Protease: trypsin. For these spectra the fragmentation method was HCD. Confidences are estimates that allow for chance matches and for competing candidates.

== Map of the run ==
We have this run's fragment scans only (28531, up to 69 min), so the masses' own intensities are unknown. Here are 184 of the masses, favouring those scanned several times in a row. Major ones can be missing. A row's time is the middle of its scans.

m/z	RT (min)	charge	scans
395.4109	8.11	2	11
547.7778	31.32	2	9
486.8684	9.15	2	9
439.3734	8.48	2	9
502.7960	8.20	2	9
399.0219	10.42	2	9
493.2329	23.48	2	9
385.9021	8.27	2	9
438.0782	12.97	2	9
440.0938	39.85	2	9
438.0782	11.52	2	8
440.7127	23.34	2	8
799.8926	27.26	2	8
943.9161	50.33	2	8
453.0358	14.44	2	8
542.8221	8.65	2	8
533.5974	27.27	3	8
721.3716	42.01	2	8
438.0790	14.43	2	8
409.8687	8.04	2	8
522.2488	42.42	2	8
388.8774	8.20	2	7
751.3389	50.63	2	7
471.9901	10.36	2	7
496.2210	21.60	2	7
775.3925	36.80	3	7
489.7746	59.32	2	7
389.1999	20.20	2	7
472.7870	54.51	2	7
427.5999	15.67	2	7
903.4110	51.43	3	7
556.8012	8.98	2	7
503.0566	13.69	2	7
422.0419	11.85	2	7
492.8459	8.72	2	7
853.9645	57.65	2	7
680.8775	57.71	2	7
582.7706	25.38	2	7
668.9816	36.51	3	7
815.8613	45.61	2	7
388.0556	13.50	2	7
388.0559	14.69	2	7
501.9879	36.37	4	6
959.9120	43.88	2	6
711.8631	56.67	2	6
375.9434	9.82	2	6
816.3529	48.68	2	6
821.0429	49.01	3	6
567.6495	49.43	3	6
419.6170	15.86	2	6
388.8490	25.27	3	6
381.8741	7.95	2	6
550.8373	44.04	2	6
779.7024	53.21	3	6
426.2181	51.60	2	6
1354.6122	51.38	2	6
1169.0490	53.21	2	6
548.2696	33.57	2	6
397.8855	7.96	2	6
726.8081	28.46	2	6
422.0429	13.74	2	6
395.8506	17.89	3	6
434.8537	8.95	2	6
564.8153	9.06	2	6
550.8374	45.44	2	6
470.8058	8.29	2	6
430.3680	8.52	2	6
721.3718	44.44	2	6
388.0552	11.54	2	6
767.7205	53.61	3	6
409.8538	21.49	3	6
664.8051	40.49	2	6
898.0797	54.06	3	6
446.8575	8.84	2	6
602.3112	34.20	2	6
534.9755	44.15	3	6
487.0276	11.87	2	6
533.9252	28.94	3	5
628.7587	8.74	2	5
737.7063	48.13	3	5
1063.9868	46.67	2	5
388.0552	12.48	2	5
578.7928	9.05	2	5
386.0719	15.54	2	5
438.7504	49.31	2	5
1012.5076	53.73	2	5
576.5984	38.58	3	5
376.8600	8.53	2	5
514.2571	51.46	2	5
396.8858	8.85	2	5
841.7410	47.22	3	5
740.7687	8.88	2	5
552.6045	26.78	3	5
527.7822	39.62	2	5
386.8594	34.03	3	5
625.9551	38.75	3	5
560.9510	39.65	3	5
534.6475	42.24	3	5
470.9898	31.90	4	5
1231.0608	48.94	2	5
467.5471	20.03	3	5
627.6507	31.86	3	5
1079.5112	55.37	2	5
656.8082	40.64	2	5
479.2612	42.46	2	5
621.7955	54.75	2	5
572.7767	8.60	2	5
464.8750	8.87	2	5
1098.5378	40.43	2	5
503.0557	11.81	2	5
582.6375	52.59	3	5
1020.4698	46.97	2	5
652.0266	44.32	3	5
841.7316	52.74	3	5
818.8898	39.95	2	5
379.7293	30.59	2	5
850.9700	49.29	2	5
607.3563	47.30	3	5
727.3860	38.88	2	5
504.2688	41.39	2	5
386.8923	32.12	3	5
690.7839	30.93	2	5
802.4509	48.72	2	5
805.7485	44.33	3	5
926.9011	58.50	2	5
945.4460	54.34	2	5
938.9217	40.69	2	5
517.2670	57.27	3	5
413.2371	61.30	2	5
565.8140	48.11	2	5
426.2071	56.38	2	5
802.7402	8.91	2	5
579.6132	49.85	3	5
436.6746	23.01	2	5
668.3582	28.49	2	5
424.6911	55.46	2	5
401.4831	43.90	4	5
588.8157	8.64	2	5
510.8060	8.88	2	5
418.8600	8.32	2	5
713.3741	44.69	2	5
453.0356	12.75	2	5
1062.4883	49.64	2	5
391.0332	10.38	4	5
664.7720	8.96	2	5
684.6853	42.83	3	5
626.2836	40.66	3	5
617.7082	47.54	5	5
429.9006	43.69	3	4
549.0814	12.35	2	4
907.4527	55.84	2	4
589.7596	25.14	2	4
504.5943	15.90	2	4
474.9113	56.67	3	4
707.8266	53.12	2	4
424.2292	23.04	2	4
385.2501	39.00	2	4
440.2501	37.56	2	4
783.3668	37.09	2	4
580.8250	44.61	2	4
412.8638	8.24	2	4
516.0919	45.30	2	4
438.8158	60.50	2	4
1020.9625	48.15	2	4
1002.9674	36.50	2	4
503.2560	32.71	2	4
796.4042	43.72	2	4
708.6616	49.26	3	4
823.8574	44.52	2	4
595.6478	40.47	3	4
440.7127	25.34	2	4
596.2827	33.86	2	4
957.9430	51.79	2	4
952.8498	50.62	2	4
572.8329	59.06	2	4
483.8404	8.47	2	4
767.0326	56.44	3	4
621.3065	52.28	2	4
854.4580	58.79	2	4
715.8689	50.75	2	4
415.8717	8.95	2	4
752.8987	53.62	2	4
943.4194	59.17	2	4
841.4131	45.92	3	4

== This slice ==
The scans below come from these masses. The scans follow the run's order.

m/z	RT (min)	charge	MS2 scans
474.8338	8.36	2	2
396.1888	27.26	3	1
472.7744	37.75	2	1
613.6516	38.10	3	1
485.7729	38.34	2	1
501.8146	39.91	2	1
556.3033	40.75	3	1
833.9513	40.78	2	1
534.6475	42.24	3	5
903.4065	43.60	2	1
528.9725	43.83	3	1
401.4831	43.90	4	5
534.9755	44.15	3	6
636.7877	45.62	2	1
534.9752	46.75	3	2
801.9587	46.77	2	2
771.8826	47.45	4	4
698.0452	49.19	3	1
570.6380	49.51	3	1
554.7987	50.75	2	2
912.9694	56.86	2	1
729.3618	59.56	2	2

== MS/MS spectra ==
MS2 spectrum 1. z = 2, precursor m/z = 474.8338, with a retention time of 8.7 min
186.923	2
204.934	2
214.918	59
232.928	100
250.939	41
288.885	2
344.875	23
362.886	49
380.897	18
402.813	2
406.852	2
Best match: unknown

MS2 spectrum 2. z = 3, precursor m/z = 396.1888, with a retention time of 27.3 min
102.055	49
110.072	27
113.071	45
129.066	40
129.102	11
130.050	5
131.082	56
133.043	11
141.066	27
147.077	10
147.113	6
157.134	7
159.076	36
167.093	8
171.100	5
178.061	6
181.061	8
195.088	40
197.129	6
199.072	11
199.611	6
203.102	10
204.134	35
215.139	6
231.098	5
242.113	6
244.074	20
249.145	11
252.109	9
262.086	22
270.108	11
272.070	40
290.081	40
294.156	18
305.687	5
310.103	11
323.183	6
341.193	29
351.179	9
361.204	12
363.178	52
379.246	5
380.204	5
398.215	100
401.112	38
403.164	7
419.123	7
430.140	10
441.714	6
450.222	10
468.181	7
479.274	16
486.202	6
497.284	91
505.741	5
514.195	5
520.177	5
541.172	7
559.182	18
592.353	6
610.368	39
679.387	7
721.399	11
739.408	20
Best match: GTEC(+57.02)EIVGHGK
Reliability: high, 99%
Fragment annotation:
102.055	49	imm(E)
110.072	27	imm(H)
113.071	45	?
129.066	40	?
129.102	11	y1-18
130.050	5	?
131.082	56	a2
133.043	11	imm(C(cam))
141.066	27	b2-18
147.077	10	?
147.113	6	y1
157.134	7	?
159.076	36	b2
167.093	8	internal GH-28
171.100	5	y3^2+
178.061	6	?
181.061	8	?
195.088	40	internal GH
197.129	6	?
199.072	11	?
199.611	6	y4^2+
203.102	10	internal TE-28
204.134	35	y2
215.139	6	?
231.098	5	internal TE
242.113	6	?
244.074	20	?
249.145	11	y5^2+
252.109	9	internal GHG
262.086	22	internal EC(+57.02)-28
270.108	11	b3-18
272.070	40	internal EC(+57.02)-18
290.081	40	internal EC(+57.02)
294.156	18	internal VGH
305.687	5	y6^2+
310.103	11	?
323.183	6	y3-18
341.193	29	y3
351.179	9	internal VGHG
361.204	12	y7-18^2+
363.178	52	?
379.246	5	?
380.204	5	y4-18
398.215	100	y4
401.112	38	internal EC(+57.02)E-18
403.164	7	internal C(+57.02)EI
419.123	7	internal EC(+57.02)E
430.140	10	b4-18
441.714	6	y8-17^2+
450.222	10	y8^2+
468.181	7	?
479.274	16	?
486.202	6	?
497.284	91	y5
505.741	5	y9-18^2+
514.195	5	?
520.177	5	?
541.172	7	?
559.182	18	b5-18
592.353	6	?
610.368	39	y6
679.387	7	?
721.399	11	y7-18
739.408	20	y7

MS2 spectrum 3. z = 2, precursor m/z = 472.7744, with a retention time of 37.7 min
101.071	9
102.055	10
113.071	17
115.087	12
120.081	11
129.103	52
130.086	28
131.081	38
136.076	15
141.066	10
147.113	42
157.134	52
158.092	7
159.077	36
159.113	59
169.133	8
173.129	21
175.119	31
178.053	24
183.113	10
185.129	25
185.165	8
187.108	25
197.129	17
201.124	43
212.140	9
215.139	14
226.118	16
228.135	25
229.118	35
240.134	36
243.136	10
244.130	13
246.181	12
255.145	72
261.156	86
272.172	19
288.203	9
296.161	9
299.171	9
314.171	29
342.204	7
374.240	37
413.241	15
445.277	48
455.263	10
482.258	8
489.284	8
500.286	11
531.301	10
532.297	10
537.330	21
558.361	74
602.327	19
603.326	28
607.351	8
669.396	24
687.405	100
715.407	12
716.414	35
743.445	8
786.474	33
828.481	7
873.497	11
Best match: ASVELAINK
Reliability: high, 99%
Fragment annotation:
101.071	9	?
102.055	10	imm(E)
113.071	17	?
115.087	12	?
120.081	11	?
129.103	52	y1-18
130.086	28	y1-17
131.081	38	a2
136.076	15	?
141.066	10	b2-18
147.113	42	y1
157.134	52	?
158.092	7	?
159.077	36	b2
159.113	59	?
169.133	8	?
173.129	21	?
175.119	31	?
178.053	24	?
183.113	10	?
185.129	25	?
185.165	8	?
187.108	25	?
197.129	17	?
201.124	43	?
212.140	9	?
215.139	14	?
226.118	16	?
228.135	25	?
229.118	35	?
240.134	36	b3-18
243.136	10	?
244.130	13	y2-17
246.181	12	?
255.145	72	?
261.156	86	y2
272.172	19	?
288.203	9	?
296.161	9	internal ELA-18
299.171	9	internal AIN
314.171	29	internal ELA
342.204	7	internal VEL
374.240	37	y3
413.241	15	internal VELA
445.277	48	y4
455.263	10	?
482.258	8	b5-18
489.284	8	?
500.286	11	?
531.301	10	?
532.297	10	?
537.330	21	?
558.361	74	y5
602.327	19	?
603.326	28	?
607.351	8	?
669.396	24	y6-18
687.405	100	y6
715.407	12	?
716.414	35	?
743.445	8	?
786.474	33	y7
828.481	7	?
873.497	11	y8

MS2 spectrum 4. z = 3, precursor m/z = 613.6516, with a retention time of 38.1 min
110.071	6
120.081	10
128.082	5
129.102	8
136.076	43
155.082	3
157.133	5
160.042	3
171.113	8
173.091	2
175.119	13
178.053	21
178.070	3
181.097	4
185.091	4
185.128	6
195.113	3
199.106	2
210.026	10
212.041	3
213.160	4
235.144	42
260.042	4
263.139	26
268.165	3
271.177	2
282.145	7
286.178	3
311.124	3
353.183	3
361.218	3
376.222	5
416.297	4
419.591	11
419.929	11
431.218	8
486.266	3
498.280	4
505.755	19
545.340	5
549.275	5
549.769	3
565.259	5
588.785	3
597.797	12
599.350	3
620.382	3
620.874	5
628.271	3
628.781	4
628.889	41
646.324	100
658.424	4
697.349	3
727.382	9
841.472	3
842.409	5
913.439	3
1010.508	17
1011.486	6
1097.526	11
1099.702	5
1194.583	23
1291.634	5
Best match: YVLATPPSPADTQHSVR
Reliability: high, 99%
Fragment annotation:
110.071	6	imm(H)
120.081	10	?
128.082	5	?
129.102	8	?
136.076	43	imm(Y)
155.082	3	internal AT-18
157.133	5	internal LA-28
160.042	3	?
171.113	8	internal TP-28
173.091	2	internal AT
175.119	13	y1
178.053	21	?
178.070	3	?
181.097	4	internal TP-18
185.091	4	internal PS
185.128	6	internal LA
195.113	3	internal PP
199.106	2	internal TP
210.026	10	?
212.041	3	?
213.160	4	internal VL
235.144	42	a2
260.042	4	?
263.139	26	b2
268.165	3	internal LAT-18
271.177	2	?
282.145	7	internal PPS
286.178	3	internal LAT
311.124	3	?
353.183	3	internal PSPA
361.218	3	y3
376.222	5	b3
416.297	4	?
419.591	11	?
419.929	11	?
431.218	8	?
486.266	3	?
498.280	4	y4
505.755	19	y9^2+
545.340	5	?
549.275	5	y10^2+
549.769	3	?
565.259	5	internal PPSPAD
588.785	3	y11-18^2+
597.797	12	y11^2+
599.350	3	?
620.382	3	?
620.874	5	?
628.271	3	?
628.781	4	?
628.889	41	?
646.324	100	y12^2+
658.424	4	?
697.349	3	?
727.382	9	y6
841.472	3	?
842.409	5	y7
913.439	3	y8
1010.508	17	y9
1011.486	6	?
1097.526	11	y10
1099.702	5	?
1194.583	23	y11
1291.634	5	y12

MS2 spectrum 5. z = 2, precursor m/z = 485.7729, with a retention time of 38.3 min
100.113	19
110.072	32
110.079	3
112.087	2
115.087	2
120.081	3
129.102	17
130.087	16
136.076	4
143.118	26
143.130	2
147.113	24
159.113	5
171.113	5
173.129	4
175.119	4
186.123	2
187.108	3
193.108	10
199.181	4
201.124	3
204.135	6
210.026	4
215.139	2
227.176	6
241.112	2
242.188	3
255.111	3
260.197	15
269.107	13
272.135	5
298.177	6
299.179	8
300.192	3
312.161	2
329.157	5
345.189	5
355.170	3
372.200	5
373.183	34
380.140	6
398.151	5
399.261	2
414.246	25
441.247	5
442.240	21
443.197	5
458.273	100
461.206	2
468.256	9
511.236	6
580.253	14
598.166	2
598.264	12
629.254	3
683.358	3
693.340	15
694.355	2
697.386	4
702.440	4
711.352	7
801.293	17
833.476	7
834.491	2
Best match: HMEISIIK
Reliability: high, 99%
Fragment annotation:
100.113	19	?
110.072	32	imm(H)
110.079	3	?
112.087	2	?
115.087	2	?
120.081	3	?
129.102	17	y1-18
130.087	16	y1-17
136.076	4	?
143.118	26	?
143.130	2	?
147.113	24	y1
159.113	5	?
171.113	5	?
173.129	4	?
175.119	4	?
186.123	2	?
187.108	3	?
193.108	10	?
199.181	4	?
201.124	3	?
204.135	6	?
210.026	4	?
215.139	2	?
227.176	6	?
241.112	2	a2
242.188	3	y2-18
255.111	3	?
260.197	15	y2
269.107	13	b2
272.135	5	?
298.177	6	?
299.179	8	?
300.192	3	?
312.161	2	?
329.157	5	?
345.189	5	?
355.170	3	?
372.200	5	?
373.183	34	?
380.140	6	b3-18
398.151	5	b3
399.261	2	?
414.246	25	?
441.247	5	?
442.240	21	?
443.197	5	?
458.273	100	?
461.206	2	internal MEIS
468.256	9	?
511.236	6	b4
580.253	14	b5-18
598.166	2	?
598.264	12	b5
629.254	3	?
683.358	3	a6
693.340	15	b6-18
694.355	2	?
697.386	4	?
702.440	4	y6
711.352	7	b6
801.293	17	?
833.476	7	y7
834.491	2	?

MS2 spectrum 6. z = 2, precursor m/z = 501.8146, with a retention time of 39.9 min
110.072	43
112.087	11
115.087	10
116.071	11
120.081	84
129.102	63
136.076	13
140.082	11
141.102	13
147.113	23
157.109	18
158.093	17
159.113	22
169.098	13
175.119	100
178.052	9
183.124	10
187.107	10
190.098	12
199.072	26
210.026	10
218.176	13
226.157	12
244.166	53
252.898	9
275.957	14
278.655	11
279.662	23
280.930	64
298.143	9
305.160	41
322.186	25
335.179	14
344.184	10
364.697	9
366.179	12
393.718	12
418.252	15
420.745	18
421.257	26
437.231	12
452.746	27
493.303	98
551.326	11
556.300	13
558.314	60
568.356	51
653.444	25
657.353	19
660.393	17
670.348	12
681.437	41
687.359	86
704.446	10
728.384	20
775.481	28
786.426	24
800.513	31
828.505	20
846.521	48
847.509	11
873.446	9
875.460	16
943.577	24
Best match: RAAGLVIFR
Reliability: high, 99%
Fragment annotation:
110.072	43	?
112.087	11	imm(R-17)
115.087	10	?
116.071	11	?
120.081	84	imm(F)
129.102	63	?
136.076	13	?
140.082	11	?
141.102	13	?
147.113	23	?
157.109	18	y1-18
158.093	17	y1-17
159.113	22	?
169.098	13	?
175.119	100	y1
178.052	9	?
183.124	10	?
187.107	10	?
190.098	12	?
199.072	26	?
210.026	10	?
218.176	13	?
226.157	12	?
244.166	53	?
252.898	9	?
275.957	14	?
278.655	11	?
279.662	23	?
280.930	64	?
298.143	9	?
305.160	41	y2-17
322.186	25	y2
335.179	14	?
344.184	10	?
364.697	9	?
366.179	12	?
393.718	12	?
418.252	15	?
420.745	18	?
421.257	26	?
437.231	12	?
452.746	27	?
493.303	98	parent-17^2+
551.326	11	b6-17
556.300	13	?
558.314	60	?
568.356	51	b6
653.444	25	a7
657.353	19	?
660.393	17	?
670.348	12	?
681.437	41	b7
687.359	86	?
704.446	10	y6
728.384	20	?
775.481	28	y7
786.426	24	?
800.513	31	a8
828.505	20	b8
846.521	48	y8
847.509	11	?
873.446	9	?
875.460	16	?
943.577	24	?

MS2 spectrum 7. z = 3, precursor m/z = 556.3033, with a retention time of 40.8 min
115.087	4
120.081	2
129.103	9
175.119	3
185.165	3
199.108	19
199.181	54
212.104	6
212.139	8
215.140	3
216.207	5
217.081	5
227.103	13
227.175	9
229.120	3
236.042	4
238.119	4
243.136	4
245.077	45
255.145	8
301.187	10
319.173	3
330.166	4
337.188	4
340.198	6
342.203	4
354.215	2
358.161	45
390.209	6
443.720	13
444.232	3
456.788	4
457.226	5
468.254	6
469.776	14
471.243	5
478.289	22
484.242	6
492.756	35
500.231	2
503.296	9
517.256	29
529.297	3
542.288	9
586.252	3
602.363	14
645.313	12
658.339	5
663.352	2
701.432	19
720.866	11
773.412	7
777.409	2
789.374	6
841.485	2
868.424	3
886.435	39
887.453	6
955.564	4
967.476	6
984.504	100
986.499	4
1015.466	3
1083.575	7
Best match: LIDELVPNKQPNMR
Reliability: high, 99%
Fragment annotation:
115.087	4	?
120.081	2	?
129.103	9	?
175.119	3	y1
185.165	3	?
199.108	19	?
199.181	54	a2
212.104	6	internal PN
212.139	8	?
215.140	3	internal EL-28
216.207	5	?
217.081	5	internal DE-28
227.103	13	?
227.175	9	b2
229.120	3	internal ID
236.042	4	?
238.119	4	?
243.136	4	internal EL
245.077	45	internal DE
255.145	8	?
301.187	10	?
319.173	3	?
330.166	4	?
337.188	4	?
340.198	6	internal PNK
342.203	4	b3
354.215	2	internal KQP
358.161	45	internal IDE
390.209	6	?
443.720	13	?
444.232	3	y7^2+
456.788	4	?
457.226	5	internal DELV
468.254	6	internal PNKQ
469.776	14	?
471.243	5	b4
478.289	22	?
484.242	6	y8-17^2+
492.756	35	y8^2+
500.231	2	y4-17
503.296	9	?
517.256	29	y4
529.297	3	?
542.288	9	y9^2+
586.252	3	?
602.363	14	?
645.313	12	y5
658.339	5	?
663.352	2	y11^2+
701.432	19	?
720.866	11	y12^2+
773.412	7	y6
777.409	2	y13^2+
789.374	6	?
841.485	2	?
868.424	3	?
886.435	39	?
887.453	6	y7
955.564	4	?
967.476	6	y8-17
984.504	100	y8
986.499	4	?
1015.466	3	?
1083.575	7	y9

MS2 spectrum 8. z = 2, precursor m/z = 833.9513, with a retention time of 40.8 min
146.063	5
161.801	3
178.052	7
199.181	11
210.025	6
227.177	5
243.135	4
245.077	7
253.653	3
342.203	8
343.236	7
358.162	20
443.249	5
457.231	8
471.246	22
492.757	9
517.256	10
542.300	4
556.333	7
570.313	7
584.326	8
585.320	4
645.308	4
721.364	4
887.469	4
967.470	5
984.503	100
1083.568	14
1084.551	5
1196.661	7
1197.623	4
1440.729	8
The same neutral mass as scan 7, at another charge and at about the same time. The peaks in common include scan 7's b4, y4, y5, y7, y8, y8^2+, y9 and y9^2+.
Best match: LIDELVPNKQPNMR
Reliability: high, 99%
Fragment annotation:
146.063	5	?
161.801	3	?
178.052	7	?
199.181	11	a2
210.025	6	?
227.177	5	b2
243.135	4	internal EL
245.077	7	internal DE
253.653	3	?
342.203	8	b3
343.236	7	?
358.162	20	internal IDE
443.249	5	a4
457.231	8	internal DELV
471.246	22	b4
492.757	9	y8^2+
517.256	10	y4
542.300	4	y9^2+
556.333	7	a5
570.313	7	?
584.326	8	b5
585.320	4	?
645.308	4	y5
721.364	4	?
887.469	4	y7
967.470	5	y8-17
984.503	100	y8
1083.568	14	y9
1084.551	5	?
1196.661	7	y10
1197.623	4	?
1440.729	8	y12

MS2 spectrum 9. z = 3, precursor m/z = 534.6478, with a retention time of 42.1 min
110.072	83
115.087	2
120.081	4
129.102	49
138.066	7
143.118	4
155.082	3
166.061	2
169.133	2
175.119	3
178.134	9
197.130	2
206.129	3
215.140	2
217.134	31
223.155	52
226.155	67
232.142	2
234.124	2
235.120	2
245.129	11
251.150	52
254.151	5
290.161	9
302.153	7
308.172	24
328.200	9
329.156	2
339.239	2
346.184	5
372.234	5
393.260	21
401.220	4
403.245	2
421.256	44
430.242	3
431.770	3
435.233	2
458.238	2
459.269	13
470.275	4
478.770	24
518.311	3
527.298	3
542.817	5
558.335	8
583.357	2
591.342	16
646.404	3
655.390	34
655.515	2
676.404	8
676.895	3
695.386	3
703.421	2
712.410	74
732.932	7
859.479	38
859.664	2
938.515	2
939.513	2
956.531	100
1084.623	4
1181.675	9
Best match: HLGIPKPFGPVINGR
Reliability: high, 99%
Fragment annotation:
110.072	83	imm(H)
115.087	2	?
120.081	4	imm(F)
129.102	49	?
138.066	7	?
143.118	4	?
155.082	3	internal GP
166.061	2	?
169.133	2	internal PV-28
175.119	3	y1
178.134	9	?
197.130	2	internal PV
206.129	3	?
215.140	2	?
217.134	31	internal PF-28
223.155	52	a2
226.155	67	internal PK
232.142	2	y2
234.124	2	?
235.120	2	?
245.129	11	internal PF
251.150	52	b2
254.151	5	internal GPV
290.161	9	b3-18
302.153	7	internal PFG
308.172	24	b3
328.200	9	y6^2+
329.156	2	y3-17
339.239	2	internal IPK
346.184	5	y3
372.234	5	b7^2+
393.260	21	a4
401.220	4	internal FGPV
403.245	2	b4-18
421.256	44	b4
430.242	3	y8^2+
431.770	3	?
435.233	2	?
458.238	2	?
459.269	13	y4
470.275	4	internal PKPF
478.770	24	y9^2+
518.311	3	b5
527.298	3	internal PKPFG
542.817	5	y10^2+
558.335	8	y5
583.357	2	?
591.342	16	y11^2+
646.404	3	b6
655.390	34	y6
655.515	2	?
676.404	8	?
676.895	3	b13-18^2+
695.386	3	y7-17
703.421	2	?
712.410	74	y7
732.932	7	y14^2+
859.479	38	y8
859.664	2	?
938.515	2	?
939.513	2	y9-17
956.531	100	y9
1084.623	4	y10
1181.675	9	y11

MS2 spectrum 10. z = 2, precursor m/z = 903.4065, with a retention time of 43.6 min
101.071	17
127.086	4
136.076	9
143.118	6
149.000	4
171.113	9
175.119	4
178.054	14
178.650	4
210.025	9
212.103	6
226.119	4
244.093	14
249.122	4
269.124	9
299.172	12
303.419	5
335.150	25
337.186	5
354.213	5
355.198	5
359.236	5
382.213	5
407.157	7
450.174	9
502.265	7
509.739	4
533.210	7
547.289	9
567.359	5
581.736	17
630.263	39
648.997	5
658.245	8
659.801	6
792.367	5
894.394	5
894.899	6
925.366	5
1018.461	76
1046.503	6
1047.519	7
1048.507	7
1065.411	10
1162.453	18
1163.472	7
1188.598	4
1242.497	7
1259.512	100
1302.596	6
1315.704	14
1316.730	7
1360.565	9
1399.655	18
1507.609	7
Best match: GLQFTPPPAC(+57.02)TADDC(+57.02)R
Reliability: fairly high, 90%
Fragment annotation:
101.071	17	imm(Q)
127.086	4	?
136.076	9	?
143.118	6	a2
149.000	4	?
171.113	9	b2
175.119	4	y1
178.054	14	?
178.650	4	?
210.025	9	?
212.103	6	?
226.119	4	?
244.093	14	?
249.122	4	internal FT
269.124	9	?
299.172	12	b3
303.419	5	?
335.150	25	y2
337.186	5	?
354.213	5	?
355.198	5	?
359.236	5	?
382.213	5	?
407.157	7	?
450.174	9	y3
502.265	7	?
509.739	4	?
533.210	7	y9^2+
547.289	9	b5
567.359	5	?
581.736	17	y10^2+
630.263	39	y11^2+
648.997	5	?
658.245	8	?
659.801	6	?
792.367	5	?
894.394	5	parent-18^2+
894.899	6	parent-18^2+ isotope
925.366	5	?
1018.461	76	?
1046.503	6	?
1047.519	7	?
1048.507	7	?
1065.411	10	y9
1162.453	18	?
1163.472	7	?
1188.598	4	?
1242.497	7	y11-17
1259.512	100	y11
1302.596	6	?
1315.704	14	?
1316.730	7	?
1360.565	9	y12
1399.655	18	?
1507.609	7	?

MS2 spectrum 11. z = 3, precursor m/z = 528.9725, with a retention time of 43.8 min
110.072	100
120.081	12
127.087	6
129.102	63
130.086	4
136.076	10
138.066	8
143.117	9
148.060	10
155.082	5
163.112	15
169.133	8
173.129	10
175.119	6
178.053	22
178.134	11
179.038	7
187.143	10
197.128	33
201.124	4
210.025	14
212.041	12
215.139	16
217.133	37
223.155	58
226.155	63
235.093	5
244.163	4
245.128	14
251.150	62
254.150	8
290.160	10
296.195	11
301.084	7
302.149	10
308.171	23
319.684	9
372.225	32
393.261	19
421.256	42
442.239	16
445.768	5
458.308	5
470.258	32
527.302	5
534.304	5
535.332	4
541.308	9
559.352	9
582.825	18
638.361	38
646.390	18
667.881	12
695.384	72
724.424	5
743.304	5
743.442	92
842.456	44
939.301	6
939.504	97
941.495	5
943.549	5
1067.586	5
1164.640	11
Against scan 9, this peptide measures about 17.03 Da lighter. The peaks in common include that scan's b2, b3, b4 and y1. Shifted by that mass, divided by the ion's charge: scan 9's y4 to 442.239, y5 to 541.308, y6 to 638.361, y6^2+ to 319.684, y7 to 695.384.
Best match: HLGIPKPFGPVIN(-17.03)GR
Reliability: medium, 70%
Not ruled out: something unlisted [very low, 30%]
Fragment annotation:
110.072	100	imm(H)
120.081	12	imm(F)
127.087	6	internal GP-28
129.102	63	?
130.086	4	?
136.076	10	?
138.066	8	?
143.117	9	?
148.060	10	?
155.082	5	internal GP
163.112	15	?
169.133	8	internal PV-28
173.129	10	?
175.119	6	y1
178.053	22	?
178.134	11	?
179.038	7	?
187.143	10	?
197.128	33	internal PV
201.124	4	?
210.025	14	?
212.041	12	?
215.139	16	?
217.133	37	internal PF-28
223.155	58	a2
226.155	63	internal PK
235.093	5	?
244.163	4	?
245.128	14	internal PF
251.150	62	b2
254.150	8	internal GPV
290.160	10	b3-18
296.195	11	?
301.084	7	?
302.149	10	internal PFG
308.171	23	b3
319.684	9	y6^2+
372.225	32	?
393.261	19	a4
421.256	42	b4
442.239	16	y4
445.768	5	b8^2+
458.308	5	?
470.258	32	y9^2+
527.302	5	?
534.304	5	y10^2+
535.332	4	?
541.308	9	y5
559.352	9	?
582.825	18	y11^2+
638.361	38	y6
646.390	18	?
667.881	12	y13^2+
695.384	72	y7
724.424	5	y14^2+
743.304	5	?
743.442	92	?
842.456	44	y8
939.301	6	?
939.504	97	y9
941.495	5	?
943.549	5	?
1067.586	5	?
1164.640	11	?

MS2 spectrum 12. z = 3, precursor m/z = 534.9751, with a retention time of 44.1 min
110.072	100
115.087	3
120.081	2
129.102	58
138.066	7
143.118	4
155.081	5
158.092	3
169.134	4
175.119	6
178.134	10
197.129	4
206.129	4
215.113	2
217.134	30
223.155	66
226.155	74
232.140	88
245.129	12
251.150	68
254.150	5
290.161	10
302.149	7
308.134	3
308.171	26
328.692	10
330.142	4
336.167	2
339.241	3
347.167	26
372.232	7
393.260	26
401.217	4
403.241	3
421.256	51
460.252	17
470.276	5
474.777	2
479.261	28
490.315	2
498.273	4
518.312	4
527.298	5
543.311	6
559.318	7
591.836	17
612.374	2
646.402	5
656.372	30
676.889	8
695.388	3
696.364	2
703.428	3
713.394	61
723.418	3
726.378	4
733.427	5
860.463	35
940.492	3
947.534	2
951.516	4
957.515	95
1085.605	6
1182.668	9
Relative to scan 9, the neutral mass is about 0.98 Da heavier. Shared peaks include that scan's b2, b3, b4, b5, b6, b7^2+, y1 and y2. Shifted by that mass, divided by the ion's charge: that scan's y3 to 347.167, y4 to 460.252, y5 to 559.318, y6 to 656.372, y6^2+ to 328.692.
Best match: HLGIPKPFGPVIN(+0.98)GR
Reliability: high, 99%
Fragment annotation:
110.072	100	imm(H)
115.087	3	?
120.081	2	imm(F)
129.102	58	?
138.066	7	?
143.118	4	?
155.081	5	internal GP
158.092	3	y1-17
169.134	4	internal PV-28
175.119	6	y1
178.134	10	?
197.129	4	internal PV
206.129	4	?
215.113	2	y2-17
217.134	30	internal PF-28
223.155	66	a2
226.155	74	internal PK
232.140	88	y2
245.129	12	internal PF
251.150	68	b2
254.150	5	internal GPV
290.161	10	b3-18
302.149	7	internal PFG
308.134	3	?
308.171	26	b3
328.692	10	y6^2+
330.142	4	y3-17
336.167	2	?
339.241	3	internal IPK
347.167	26	y3
372.232	7	b7^2+
393.260	26	a4
401.217	4	internal FGPV
403.241	3	b4-18
421.256	51	b4
460.252	17	y4
470.276	5	internal PKPF
474.777	2	?
479.261	28	y9^2+
490.315	2	a5
498.273	4	internal PFGPV
518.312	4	b5
527.298	5	internal PKPFG
543.311	6	y10^2+
559.318	7	y5
591.836	17	y11^2+
612.374	2	?
646.402	5	b6
656.372	30	y6
676.889	8	y13^2+
695.388	3	?
696.364	2	y7-17
703.428	3	?
713.394	61	y7
723.418	3	?
726.378	4	?
733.427	5	y14^2+
860.463	35	y8
940.492	3	y9-17
947.534	2	?
951.516	4	?
957.515	95	y9
1085.605	6	y10
1182.668	9	y11

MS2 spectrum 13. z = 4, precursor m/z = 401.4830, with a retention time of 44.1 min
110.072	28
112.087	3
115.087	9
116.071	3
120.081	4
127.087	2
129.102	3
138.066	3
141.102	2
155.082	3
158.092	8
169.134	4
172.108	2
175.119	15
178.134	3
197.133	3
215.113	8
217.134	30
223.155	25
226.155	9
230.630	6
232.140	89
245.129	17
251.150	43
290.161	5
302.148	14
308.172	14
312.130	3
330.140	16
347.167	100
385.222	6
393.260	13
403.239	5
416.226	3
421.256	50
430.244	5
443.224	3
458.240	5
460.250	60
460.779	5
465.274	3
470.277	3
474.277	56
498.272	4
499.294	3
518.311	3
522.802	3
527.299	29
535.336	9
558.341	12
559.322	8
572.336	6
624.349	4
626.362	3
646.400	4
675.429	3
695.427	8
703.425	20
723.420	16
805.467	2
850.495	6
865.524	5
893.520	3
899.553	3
Same neutral mass as scan 12, at another charge and at about the same time. The peaks in common include that scan's b4, b5, b6, y1, y2, y3, y4 and y5.
Best match: HLGIPKPFGPVIN(+0.98)GR
Reliability: high, 99%
Fragment annotation:
110.072	28	imm(H)
112.087	3	imm(R-17)
115.087	9	?
116.071	3	?
120.081	4	imm(F)
127.087	2	internal GP-28
129.102	3	?
138.066	3	?
141.102	2	?
155.082	3	internal GP
158.092	8	y1-17
169.134	4	?
172.108	2	?
175.119	15	y1
178.134	3	?
197.133	3	?
215.113	8	y2-17
217.134	30	internal PF-28
223.155	25	a2
226.155	9	internal PK
230.630	6	y4^2+
232.140	89	y2
245.129	17	internal PF
251.150	43	b2
290.161	5	b3-18
302.148	14	internal PFG
308.172	14	b3
312.130	3	?
330.140	16	y3-17
347.167	100	y3
385.222	6	?
393.260	13	a4
403.239	5	?
416.226	3	?
421.256	50	b4
430.244	5	internal KPFG
443.224	3	y4-17
458.240	5	?
460.250	60	y4
460.779	5	?
465.274	3	b9-18^2+
470.277	3	internal PKPF
474.277	56	b9^2+
498.272	4	internal PFGPV
499.294	3	?
518.311	3	b5
522.802	3	b10^2+
527.299	29	internal PKPFG
535.336	9	?
558.341	12	?
559.322	8	y5
572.336	6	b11^2+
624.349	4	internal PKPFGP
626.362	3	?
646.400	4	b6
675.429	3	?
695.427	8	?
703.425	20	?
723.420	16	?
805.467	2	?
850.495	6	?
865.524	5	?
893.520	3	?
899.553	3	?

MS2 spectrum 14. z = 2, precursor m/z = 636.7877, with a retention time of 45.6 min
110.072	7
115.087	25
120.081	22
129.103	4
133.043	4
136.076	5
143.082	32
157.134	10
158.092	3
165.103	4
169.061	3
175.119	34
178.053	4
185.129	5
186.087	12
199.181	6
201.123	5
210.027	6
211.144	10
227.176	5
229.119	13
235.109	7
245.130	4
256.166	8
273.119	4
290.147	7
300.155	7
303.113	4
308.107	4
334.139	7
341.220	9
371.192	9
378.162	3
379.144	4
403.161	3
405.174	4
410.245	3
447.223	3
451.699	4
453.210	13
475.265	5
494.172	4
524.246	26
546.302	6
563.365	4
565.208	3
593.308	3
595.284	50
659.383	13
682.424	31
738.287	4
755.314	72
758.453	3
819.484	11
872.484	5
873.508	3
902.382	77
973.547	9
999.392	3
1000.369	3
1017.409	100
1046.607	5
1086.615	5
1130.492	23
Best match: AALDFC(+57.02)AAYDR
Reliability: high, 99%
Fragment annotation:
110.072	7	?
115.087	25	a2
120.081	22	imm(F)
129.103	4	?
133.043	4	imm(C(cam))
136.076	5	imm(Y)
143.082	32	b2
157.134	10	internal AL-28
158.092	3	y1-17
165.103	4	?
169.061	3	?
175.119	34	y1
178.053	4	?
185.129	5	internal AL
186.087	12	?
199.181	6	?
201.123	5	internal LD-28
210.027	6	?
211.144	10	?
227.176	5	?
229.119	13	internal LD
235.109	7	internal AY
245.130	4	?
256.166	8	b3
273.119	4	y2-17
290.147	7	y2
300.155	7	internal ALD
303.113	4	internal C(+57.02)AA
308.107	4	internal FC(+57.02)
334.139	7	?
341.220	9	?
371.192	9	b4
378.162	3	y6^2+
379.144	4	internal FC(+57.02)A
403.161	3	?
405.174	4	?
410.245	3	?
447.223	3	internal ALDF
451.699	4	y7^2+
453.210	13	y3
475.265	5	?
494.172	4	internal DFC(+57.02)A
524.246	26	y4
546.302	6	?
563.365	4	?
565.208	3	?
593.308	3	?
595.284	50	y5
659.383	13	?
682.424	31	?
738.287	4	y6-17
755.314	72	y6
758.453	3	?
819.484	11	?
872.484	5	?
873.508	3	?
902.382	77	y7
973.547	9	?
999.392	3	y8-18
1000.369	3	?
1017.409	100	y8
1046.607	5	?
1086.615	5	?
1130.492	23	y9

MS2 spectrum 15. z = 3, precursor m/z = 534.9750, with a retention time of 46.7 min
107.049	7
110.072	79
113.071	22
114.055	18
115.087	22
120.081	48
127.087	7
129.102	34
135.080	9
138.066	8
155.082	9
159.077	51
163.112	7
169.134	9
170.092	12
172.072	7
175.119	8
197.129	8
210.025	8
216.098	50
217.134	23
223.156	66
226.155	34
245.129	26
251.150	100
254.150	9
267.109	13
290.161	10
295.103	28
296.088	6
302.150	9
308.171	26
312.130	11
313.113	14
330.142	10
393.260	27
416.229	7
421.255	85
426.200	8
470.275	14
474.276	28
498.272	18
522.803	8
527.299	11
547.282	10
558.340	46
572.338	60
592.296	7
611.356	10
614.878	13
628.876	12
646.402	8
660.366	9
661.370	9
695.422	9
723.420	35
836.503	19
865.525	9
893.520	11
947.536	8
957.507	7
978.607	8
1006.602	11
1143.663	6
The same neutral mass as scan 13, in a different charge state, but 3 min later. A modification may sit on another residue here, which would move the fragments between the two sites. The peaks in common include that scan's b2, b3, b4, b6, b9^2+, b10^2+ and b11^2+.
Best match: HLGIPKPFGPVINGR(+0.98)
Reliability: fairly high, 90%
Fragment annotation:
107.049	7	?
110.072	79	imm(H)
113.071	22	?
114.055	18	?
115.087	22	?
120.081	48	imm(F)
127.087	7	internal GP-28
129.102	34	?
135.080	9	?
138.066	8	?
155.082	9	internal GP
159.077	51	y1-17
163.112	7	?
169.134	9	internal PV-28
170.092	12	?
172.072	7	internal NG
175.119	8	?
197.129	8	internal PV
210.025	8	?
216.098	50	y2-17
217.134	23	internal PF-28
223.156	66	a2
226.155	34	internal PK
245.129	26	internal PF
251.150	100	b2
254.150	9	internal GPV
267.109	13	?
290.161	10	b3-18
295.103	28	?
296.088	6	?
302.150	9	internal PFG
308.171	26	b3
312.130	11	?
313.113	14	?
330.142	10	y3-17
393.260	27	a4
416.229	7	?
421.255	85	b4
426.200	8	?
470.275	14	internal PKPF
474.276	28	b9^2+
498.272	18	internal PFGPV
522.803	8	b10^2+
527.299	11	internal PKPFG
547.282	10	?
558.340	46	?
572.338	60	b11^2+
592.296	7	?
611.356	10	internal PFGPVI
614.878	13	?
628.876	12	b12^2+
646.402	8	b6
660.366	9	?
661.370	9	?
695.422	9	?
723.420	35	?
836.503	19	?
865.525	9	?
893.520	11	?
947.536	8	b9
957.507	7	y9
978.607	8	?
1006.602	11	?
1143.663	6	b11

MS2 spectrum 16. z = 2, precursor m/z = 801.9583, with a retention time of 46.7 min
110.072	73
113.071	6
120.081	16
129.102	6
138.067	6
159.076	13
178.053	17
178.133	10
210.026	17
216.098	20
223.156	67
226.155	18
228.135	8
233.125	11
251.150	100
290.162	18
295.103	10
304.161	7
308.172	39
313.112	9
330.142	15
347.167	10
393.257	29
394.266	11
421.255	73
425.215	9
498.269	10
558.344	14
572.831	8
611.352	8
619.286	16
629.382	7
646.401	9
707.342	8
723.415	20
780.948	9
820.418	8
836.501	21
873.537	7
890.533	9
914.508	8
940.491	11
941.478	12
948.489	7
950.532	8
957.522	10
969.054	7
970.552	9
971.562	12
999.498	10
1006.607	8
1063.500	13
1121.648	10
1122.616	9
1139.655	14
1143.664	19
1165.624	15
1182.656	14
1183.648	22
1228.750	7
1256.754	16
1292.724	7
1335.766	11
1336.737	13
Same neutral mass as scan 13, in a different charge state, but 3 min later. A modification may sit on another residue here, which would move the fragments between the two sites. Shared peaks include scan 13's b2, b3, b4, b6 and y3.
Best match: HLGIPKPFGPVINGR(+0.98)
Reliability: fairly high, 90%
Fragment annotation:
110.072	73	imm(H)
113.071	6	?
120.081	16	imm(F)
129.102	6	?
138.067	6	?
159.076	13	y1-17
178.053	17	?
178.133	10	?
210.026	17	?
216.098	20	y2-17
223.156	67	a2
226.155	18	internal PK
228.135	8	internal IN
233.125	11	y2
251.150	100	b2
290.162	18	b3-18
295.103	10	?
304.161	7	?
308.172	39	b3
313.112	9	?
330.142	15	y3-17
347.167	10	y3
393.257	29	?
394.266	11	?
421.255	73	b4
425.215	9	?
498.269	10	internal PFGPV
558.344	14	?
572.831	8	?
611.352	8	internal PFGPVI
619.286	16	?
629.382	7	b6-17
646.401	9	b6
707.342	8	?
723.415	20	?
780.948	9	?
820.418	8	?
836.501	21	?
873.537	7	?
890.533	9	b8
914.508	8	?
940.491	11	y9-17
941.478	12	?
948.489	7	?
950.532	8	?
957.522	10	y9
969.054	7	?
970.552	9	?
971.562	12	?
999.498	10	?
1006.607	8	?
1063.500	13	?
1121.648	10	?
1122.616	9	?
1139.655	14	?
1143.664	19	b11
1165.624	15	y11-17
1182.656	14	y11
1183.648	22	?
1228.750	7	a12
1256.754	16	b12
1292.724	7	?
1335.766	11	?
1336.737	13	?

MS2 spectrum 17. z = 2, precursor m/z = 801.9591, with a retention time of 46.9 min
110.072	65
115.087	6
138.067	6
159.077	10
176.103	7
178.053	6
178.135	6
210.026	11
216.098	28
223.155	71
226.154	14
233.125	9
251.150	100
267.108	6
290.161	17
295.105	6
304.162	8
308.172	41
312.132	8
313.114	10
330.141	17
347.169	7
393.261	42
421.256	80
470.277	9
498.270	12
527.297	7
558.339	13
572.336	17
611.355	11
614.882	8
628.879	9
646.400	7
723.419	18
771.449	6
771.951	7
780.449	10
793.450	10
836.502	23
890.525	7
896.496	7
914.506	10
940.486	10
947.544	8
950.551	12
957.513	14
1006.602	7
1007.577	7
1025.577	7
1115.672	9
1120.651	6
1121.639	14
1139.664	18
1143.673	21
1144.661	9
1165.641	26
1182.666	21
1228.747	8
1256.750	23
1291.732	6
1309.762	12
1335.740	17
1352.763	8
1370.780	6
Same neutral mass as scan 12, at another charge, but 3 min later. A modification may sit on another residue here, which would move the fragments between the two sites. The peaks in common include that scan's b2, b3, b4, b6, y3, y9 and y11.
Best match: HLGIPKPFGPVINGR(+0.98)
Reliability: fairly high, 90%
Fragment annotation:
110.072	65	imm(H)
115.087	6	?
138.067	6	?
159.077	10	y1-17
176.103	7	y1
178.053	6	?
178.135	6	?
210.026	11	?
216.098	28	y2-17
223.155	71	a2
226.154	14	internal PK
233.125	9	y2
251.150	100	b2
267.108	6	?
290.161	17	b3-18
295.105	6	?
304.162	8	?
308.172	41	b3
312.132	8	?
313.114	10	?
330.141	17	y3-17
347.169	7	y3
393.261	42	a4
421.256	80	b4
470.277	9	internal PKPF
498.270	12	internal PFGPV
527.297	7	internal PKPFG
558.339	13	?
572.336	17	b11^2+
611.355	11	internal PFGPVI
614.882	8	?
628.879	9	b12^2+
646.400	7	b6
723.419	18	?
771.449	6	?
771.951	7	?
780.449	10	?
793.450	10	parent-17^2+
836.502	23	?
890.525	7	b8
896.496	7	?
914.506	10	?
940.486	10	y9-17
947.544	8	b9
950.551	12	?
957.513	14	y9
1006.602	7	?
1007.577	7	?
1025.577	7	?
1115.672	9	a11
1120.651	6	?
1121.639	14	?
1139.664	18	?
1143.673	21	b11
1144.661	9	?
1165.641	26	y11-17
1182.666	21	y11
1228.747	8	?
1256.750	23	b12
1291.732	6	?
1309.762	12	?
1335.740	17	y13-17
1352.763	8	y13
1370.780	6	b13

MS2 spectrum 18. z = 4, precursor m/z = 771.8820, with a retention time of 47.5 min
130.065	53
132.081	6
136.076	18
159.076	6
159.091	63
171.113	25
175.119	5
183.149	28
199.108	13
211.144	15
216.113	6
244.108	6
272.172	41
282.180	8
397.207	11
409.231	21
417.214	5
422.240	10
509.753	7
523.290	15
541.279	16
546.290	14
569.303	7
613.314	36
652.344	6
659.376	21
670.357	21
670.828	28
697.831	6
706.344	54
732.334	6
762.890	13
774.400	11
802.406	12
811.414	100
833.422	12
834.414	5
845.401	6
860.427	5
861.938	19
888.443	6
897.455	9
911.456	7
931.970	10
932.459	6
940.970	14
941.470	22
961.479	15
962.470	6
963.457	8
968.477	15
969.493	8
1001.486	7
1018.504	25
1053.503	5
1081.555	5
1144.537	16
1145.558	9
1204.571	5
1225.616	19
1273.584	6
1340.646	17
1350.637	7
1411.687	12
Best match: none found
Some peaks fit a peptide that may have been co-isolated: TPPAGVFYQGWSATPIANGSLGHDIHHPR/4 at m/z 771.64, with 175.119 = y1 | 199.108 = b2 | 272.172 = y2 | 409.231 = y3 | 523.290 = b6 | 546.290 = y4 | 659.376 = y5 | 670.357 = b7 | 774.400 = y6 | 833.422 = b8 | 911.456 = y7 | 961.479 = b9 | 968.477 = y8 | 1018.504 = b10 | 1204.571 = b11 | 1225.616 = y11

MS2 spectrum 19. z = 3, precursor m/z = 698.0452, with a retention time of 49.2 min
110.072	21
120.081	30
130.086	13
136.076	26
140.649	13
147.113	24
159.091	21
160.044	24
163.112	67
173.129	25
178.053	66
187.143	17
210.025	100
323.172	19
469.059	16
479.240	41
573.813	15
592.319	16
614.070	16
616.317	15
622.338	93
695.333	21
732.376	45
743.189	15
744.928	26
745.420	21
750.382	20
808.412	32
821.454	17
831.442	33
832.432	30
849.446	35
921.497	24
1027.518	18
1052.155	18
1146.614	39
Best match: HNNLIGTVPPQILANYEAK
Reliability: high, 99%
Fragment annotation:
110.072	21	imm(H)
120.081	30	?
130.086	13	y1-17
136.076	26	imm(Y)
140.649	13	?
147.113	24	y1
159.091	21	?
160.044	24	?
163.112	67	?
173.129	25	?
178.053	66	?
187.143	17	?
210.025	100	?
323.172	19	internal PPQ
469.059	16	?
479.240	41	b4
573.813	15	y10^2+
592.319	16	b5
614.070	16	?
616.317	15	?
622.338	93	y11^2+
695.333	21	y6
732.376	45	b7-18
743.189	15	?
744.928	26	?
745.420	21	?
750.382	20	b7
808.412	32	y7
821.454	17	?
831.442	33	b8-18
832.432	30	b8-17
849.446	35	b8
921.497	24	y8
1027.518	18	?
1052.155	18	?
1146.614	39	y10

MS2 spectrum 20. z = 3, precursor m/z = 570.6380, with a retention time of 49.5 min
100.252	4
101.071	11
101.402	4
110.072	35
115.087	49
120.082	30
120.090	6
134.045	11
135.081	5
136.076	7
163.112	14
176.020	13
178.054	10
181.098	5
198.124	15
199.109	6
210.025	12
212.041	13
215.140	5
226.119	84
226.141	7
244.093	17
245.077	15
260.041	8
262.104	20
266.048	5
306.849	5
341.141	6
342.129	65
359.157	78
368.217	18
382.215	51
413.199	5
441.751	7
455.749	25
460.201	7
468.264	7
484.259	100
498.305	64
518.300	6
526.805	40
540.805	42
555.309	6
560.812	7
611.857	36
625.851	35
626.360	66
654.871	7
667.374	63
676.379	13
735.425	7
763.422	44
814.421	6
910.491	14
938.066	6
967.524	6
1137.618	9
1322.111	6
Best match: RLLDQHFGLGLTPQD
Reliability: high, 99%
Fragment annotation:
100.252	4	?
101.071	11	imm(Q)
101.402	4	?
110.072	35	imm(H)
115.087	49	?
120.082	30	imm(F)
120.090	6	?
134.045	11	y1
135.081	5	?
136.076	7	?
163.112	14	?
176.020	13	?
178.054	10	?
181.098	5	internal TP-18
198.124	15	internal PQ-28
199.109	6	internal TP
210.025	12	?
212.041	13	?
215.140	5	internal LT
226.119	84	internal PQ
226.141	7	?
244.093	17	y2-18
245.077	15	y2-17
260.041	8	?
262.104	20	y2
266.048	5	?
306.849	5	?
341.141	6	?
342.129	65	y3-17
359.157	78	y3
368.217	18	?
382.215	51	b6^2+
413.199	5	?
441.751	7	?
455.749	25	b7^2+
460.201	7	y4
468.264	7	?
484.259	100	b8^2+
498.305	64	b4
518.300	6	?
526.805	40	?
540.805	42	b9^2+
555.309	6	?
560.812	7	?
611.857	36	?
625.851	35	b11^2+
626.360	66	b5
654.871	7	?
667.374	63	b12-18^2+
676.379	13	b12^2+
735.425	7	a6
763.422	44	b6
814.421	6	?
910.491	14	b7
938.066	6	?
967.524	6	?
1137.618	9	b10
1322.111	6	?

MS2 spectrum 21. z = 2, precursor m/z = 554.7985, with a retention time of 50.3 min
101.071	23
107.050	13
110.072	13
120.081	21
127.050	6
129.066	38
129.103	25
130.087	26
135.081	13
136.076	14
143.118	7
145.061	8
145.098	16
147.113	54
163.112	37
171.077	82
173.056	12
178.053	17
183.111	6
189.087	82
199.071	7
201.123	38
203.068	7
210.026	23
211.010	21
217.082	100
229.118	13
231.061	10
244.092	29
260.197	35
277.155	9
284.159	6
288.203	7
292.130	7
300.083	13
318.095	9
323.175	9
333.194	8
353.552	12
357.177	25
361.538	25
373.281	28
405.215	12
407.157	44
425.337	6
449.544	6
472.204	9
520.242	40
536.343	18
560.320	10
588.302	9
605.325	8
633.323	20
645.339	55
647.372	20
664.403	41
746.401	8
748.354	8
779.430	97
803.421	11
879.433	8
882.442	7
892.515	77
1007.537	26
Best match: TDLDQYLLK
Reliability: high, 99%
Fragment annotation:
101.071	23	imm(Q)
107.050	13	?
110.072	13	?
120.081	21	?
127.050	6	?
129.066	38	?
129.103	25	y1-18
130.087	26	y1-17
135.081	13	?
136.076	14	imm(Y)
143.118	7	?
145.061	8	?
145.098	16	?
147.113	54	y1
163.112	37	?
171.077	82	?
173.056	12	?
178.053	17	?
183.111	6	?
189.087	82	a2
199.071	7	b2-18
201.123	38	internal DL-28
203.068	7	?
210.026	23	?
211.010	21	?
217.082	100	b2
229.118	13	internal DL
231.061	10	?
244.092	29	internal DQ
260.197	35	y2
277.155	9	internal YL
284.159	6	?
288.203	7	?
292.130	7	internal QY
300.083	13	?
318.095	9	?
323.175	9	?
333.194	8	?
353.552	12	?
357.177	25	internal LDQ
361.538	25	?
373.281	28	y3
405.215	12	internal QYL
407.157	44	internal DQY
425.337	6	?
449.544	6	?
472.204	9	internal DLDQ
520.242	40	internal LDQY
536.343	18	y4
560.320	10	?
588.302	9	?
605.325	8	?
633.323	20	?
645.339	55	?
647.372	20	y5-17
664.403	41	y5
746.401	8	?
748.354	8	?
779.430	97	y6
803.421	11	?
879.433	8	?
882.442	7	?
892.515	77	y7
1007.537	26	y8

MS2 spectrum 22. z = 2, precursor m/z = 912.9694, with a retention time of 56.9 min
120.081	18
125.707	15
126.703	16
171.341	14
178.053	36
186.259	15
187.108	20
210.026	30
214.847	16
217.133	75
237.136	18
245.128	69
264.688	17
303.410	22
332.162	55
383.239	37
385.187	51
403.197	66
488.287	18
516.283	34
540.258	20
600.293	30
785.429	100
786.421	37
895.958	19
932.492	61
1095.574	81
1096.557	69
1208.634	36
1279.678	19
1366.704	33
Best match: DVPFSAIYFPAYAHVK
Reliability: fairly high, 90%
Fragment annotation:
120.081	18	imm(F)
125.707	15	?
126.703	16	?
171.341	14	?
178.053	36	?
186.259	15	?
187.108	20	a2
210.026	30	?
214.847	16	?
217.133	75	?
237.136	18	?
245.128	69	?
264.688	17	?
303.410	22	?
332.162	55	internal PFS
383.239	37	y3
385.187	51	?
403.197	66	internal PFSA
488.287	18	?
516.283	34	internal PFSAI
540.258	20	internal PAYAH
600.293	30	?
785.429	100	y7
786.421	37	?
895.958	19	?
932.492	61	y8
1095.574	81	y9
1096.557	69	?
1208.634	36	y10
1279.678	19	y11
1366.704	33	y12

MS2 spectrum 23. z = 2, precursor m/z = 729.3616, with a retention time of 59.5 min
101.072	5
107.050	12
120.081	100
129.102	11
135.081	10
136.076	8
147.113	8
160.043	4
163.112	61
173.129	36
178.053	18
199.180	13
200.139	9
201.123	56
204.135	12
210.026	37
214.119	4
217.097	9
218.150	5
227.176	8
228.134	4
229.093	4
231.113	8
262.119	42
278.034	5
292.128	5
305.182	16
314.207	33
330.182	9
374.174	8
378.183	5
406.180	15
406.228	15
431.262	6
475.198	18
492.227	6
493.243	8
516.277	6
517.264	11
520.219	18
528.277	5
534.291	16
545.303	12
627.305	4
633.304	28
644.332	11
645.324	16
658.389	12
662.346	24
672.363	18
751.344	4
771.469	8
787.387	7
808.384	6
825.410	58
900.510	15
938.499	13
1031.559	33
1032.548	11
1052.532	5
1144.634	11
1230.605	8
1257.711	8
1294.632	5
Best match: (-17.03)-QFFNLYQQTTGK
Reliability: fairly high, 90%
Fragment annotation:
101.072	5	imm(Q)
107.050	12	?
120.081	100	imm(F)
129.102	11	y1-18
135.081	10	?
136.076	8	imm(Y)
147.113	8	y1
160.043	4	?
163.112	61	?
173.129	36	?
178.053	18	?
199.180	13	?
200.139	9	?
201.123	56	?
204.135	12	y2
210.026	37	?
214.119	4	?
217.097	9	?
218.150	5	?
227.176	8	?
228.134	4	?
229.093	4	?
231.113	8	a2
262.119	42	?
278.034	5	?
292.128	5	?
305.182	16	y3
314.207	33	?
330.182	9	?
374.174	8	?
378.183	5	a3
406.180	15	b3
406.228	15	y4
431.262	6	?
475.198	18	?
492.227	6	a4
493.243	8	?
516.277	6	y5-18
517.264	11	y5-17
520.219	18	b4
528.277	5	?
534.291	16	y5
545.303	12	?
627.305	4	?
633.304	28	b5
644.332	11	y6-18
645.324	16	y6-17
658.389	12	?
662.346	24	y6
672.363	18	?
751.344	4	?
771.469	8	?
787.387	7	?
808.384	6	y7-17
825.410	58	y7
900.510	15	?
938.499	13	y8
1031.559	33	?
1032.548	11	?
1052.532	5	y9
1144.634	11	?
1230.605	8	?
1257.711	8	?
1294.632	5	?

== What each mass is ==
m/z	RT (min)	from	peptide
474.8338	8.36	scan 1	no label
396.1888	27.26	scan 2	GTEC(+57.02)EIVGHGK
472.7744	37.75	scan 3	ASVELAINK
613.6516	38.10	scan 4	YVLATPPSPADTQHSVR
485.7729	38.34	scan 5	HMEISIIK
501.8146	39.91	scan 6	RAAGLVIFR
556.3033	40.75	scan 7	LIDELVPNKQPNMR
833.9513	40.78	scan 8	LIDELVPNKQPNMR
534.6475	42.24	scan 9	HLGIPKPFGPVINGR
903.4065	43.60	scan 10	GLQFTPPPAC(+57.02)TADDC(+57.02)R
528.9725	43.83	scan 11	HLGIPKPFGPVIN(-17.03)GR (uncertain)
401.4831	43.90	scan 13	HLGIPKPFGPVIN(+0.98)GR
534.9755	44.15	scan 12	HLGIPKPFGPVIN(+0.98)GR
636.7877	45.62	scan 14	AALDFC(+57.02)AAYDR
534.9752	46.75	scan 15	HLGIPKPFGPVINGR(+0.98)
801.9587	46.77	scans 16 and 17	HLGIPKPFGPVINGR(+0.98)
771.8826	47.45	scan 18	no label
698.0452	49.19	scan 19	HNNLIGTVPPQILANYEAK
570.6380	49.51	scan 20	RLLDQHFGLGLTPQD
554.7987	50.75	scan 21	TDLDQYLLK
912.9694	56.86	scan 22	DVPFSAIYFPAYAHVK
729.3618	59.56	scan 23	(-17.03)-QFFNLYQQTTGK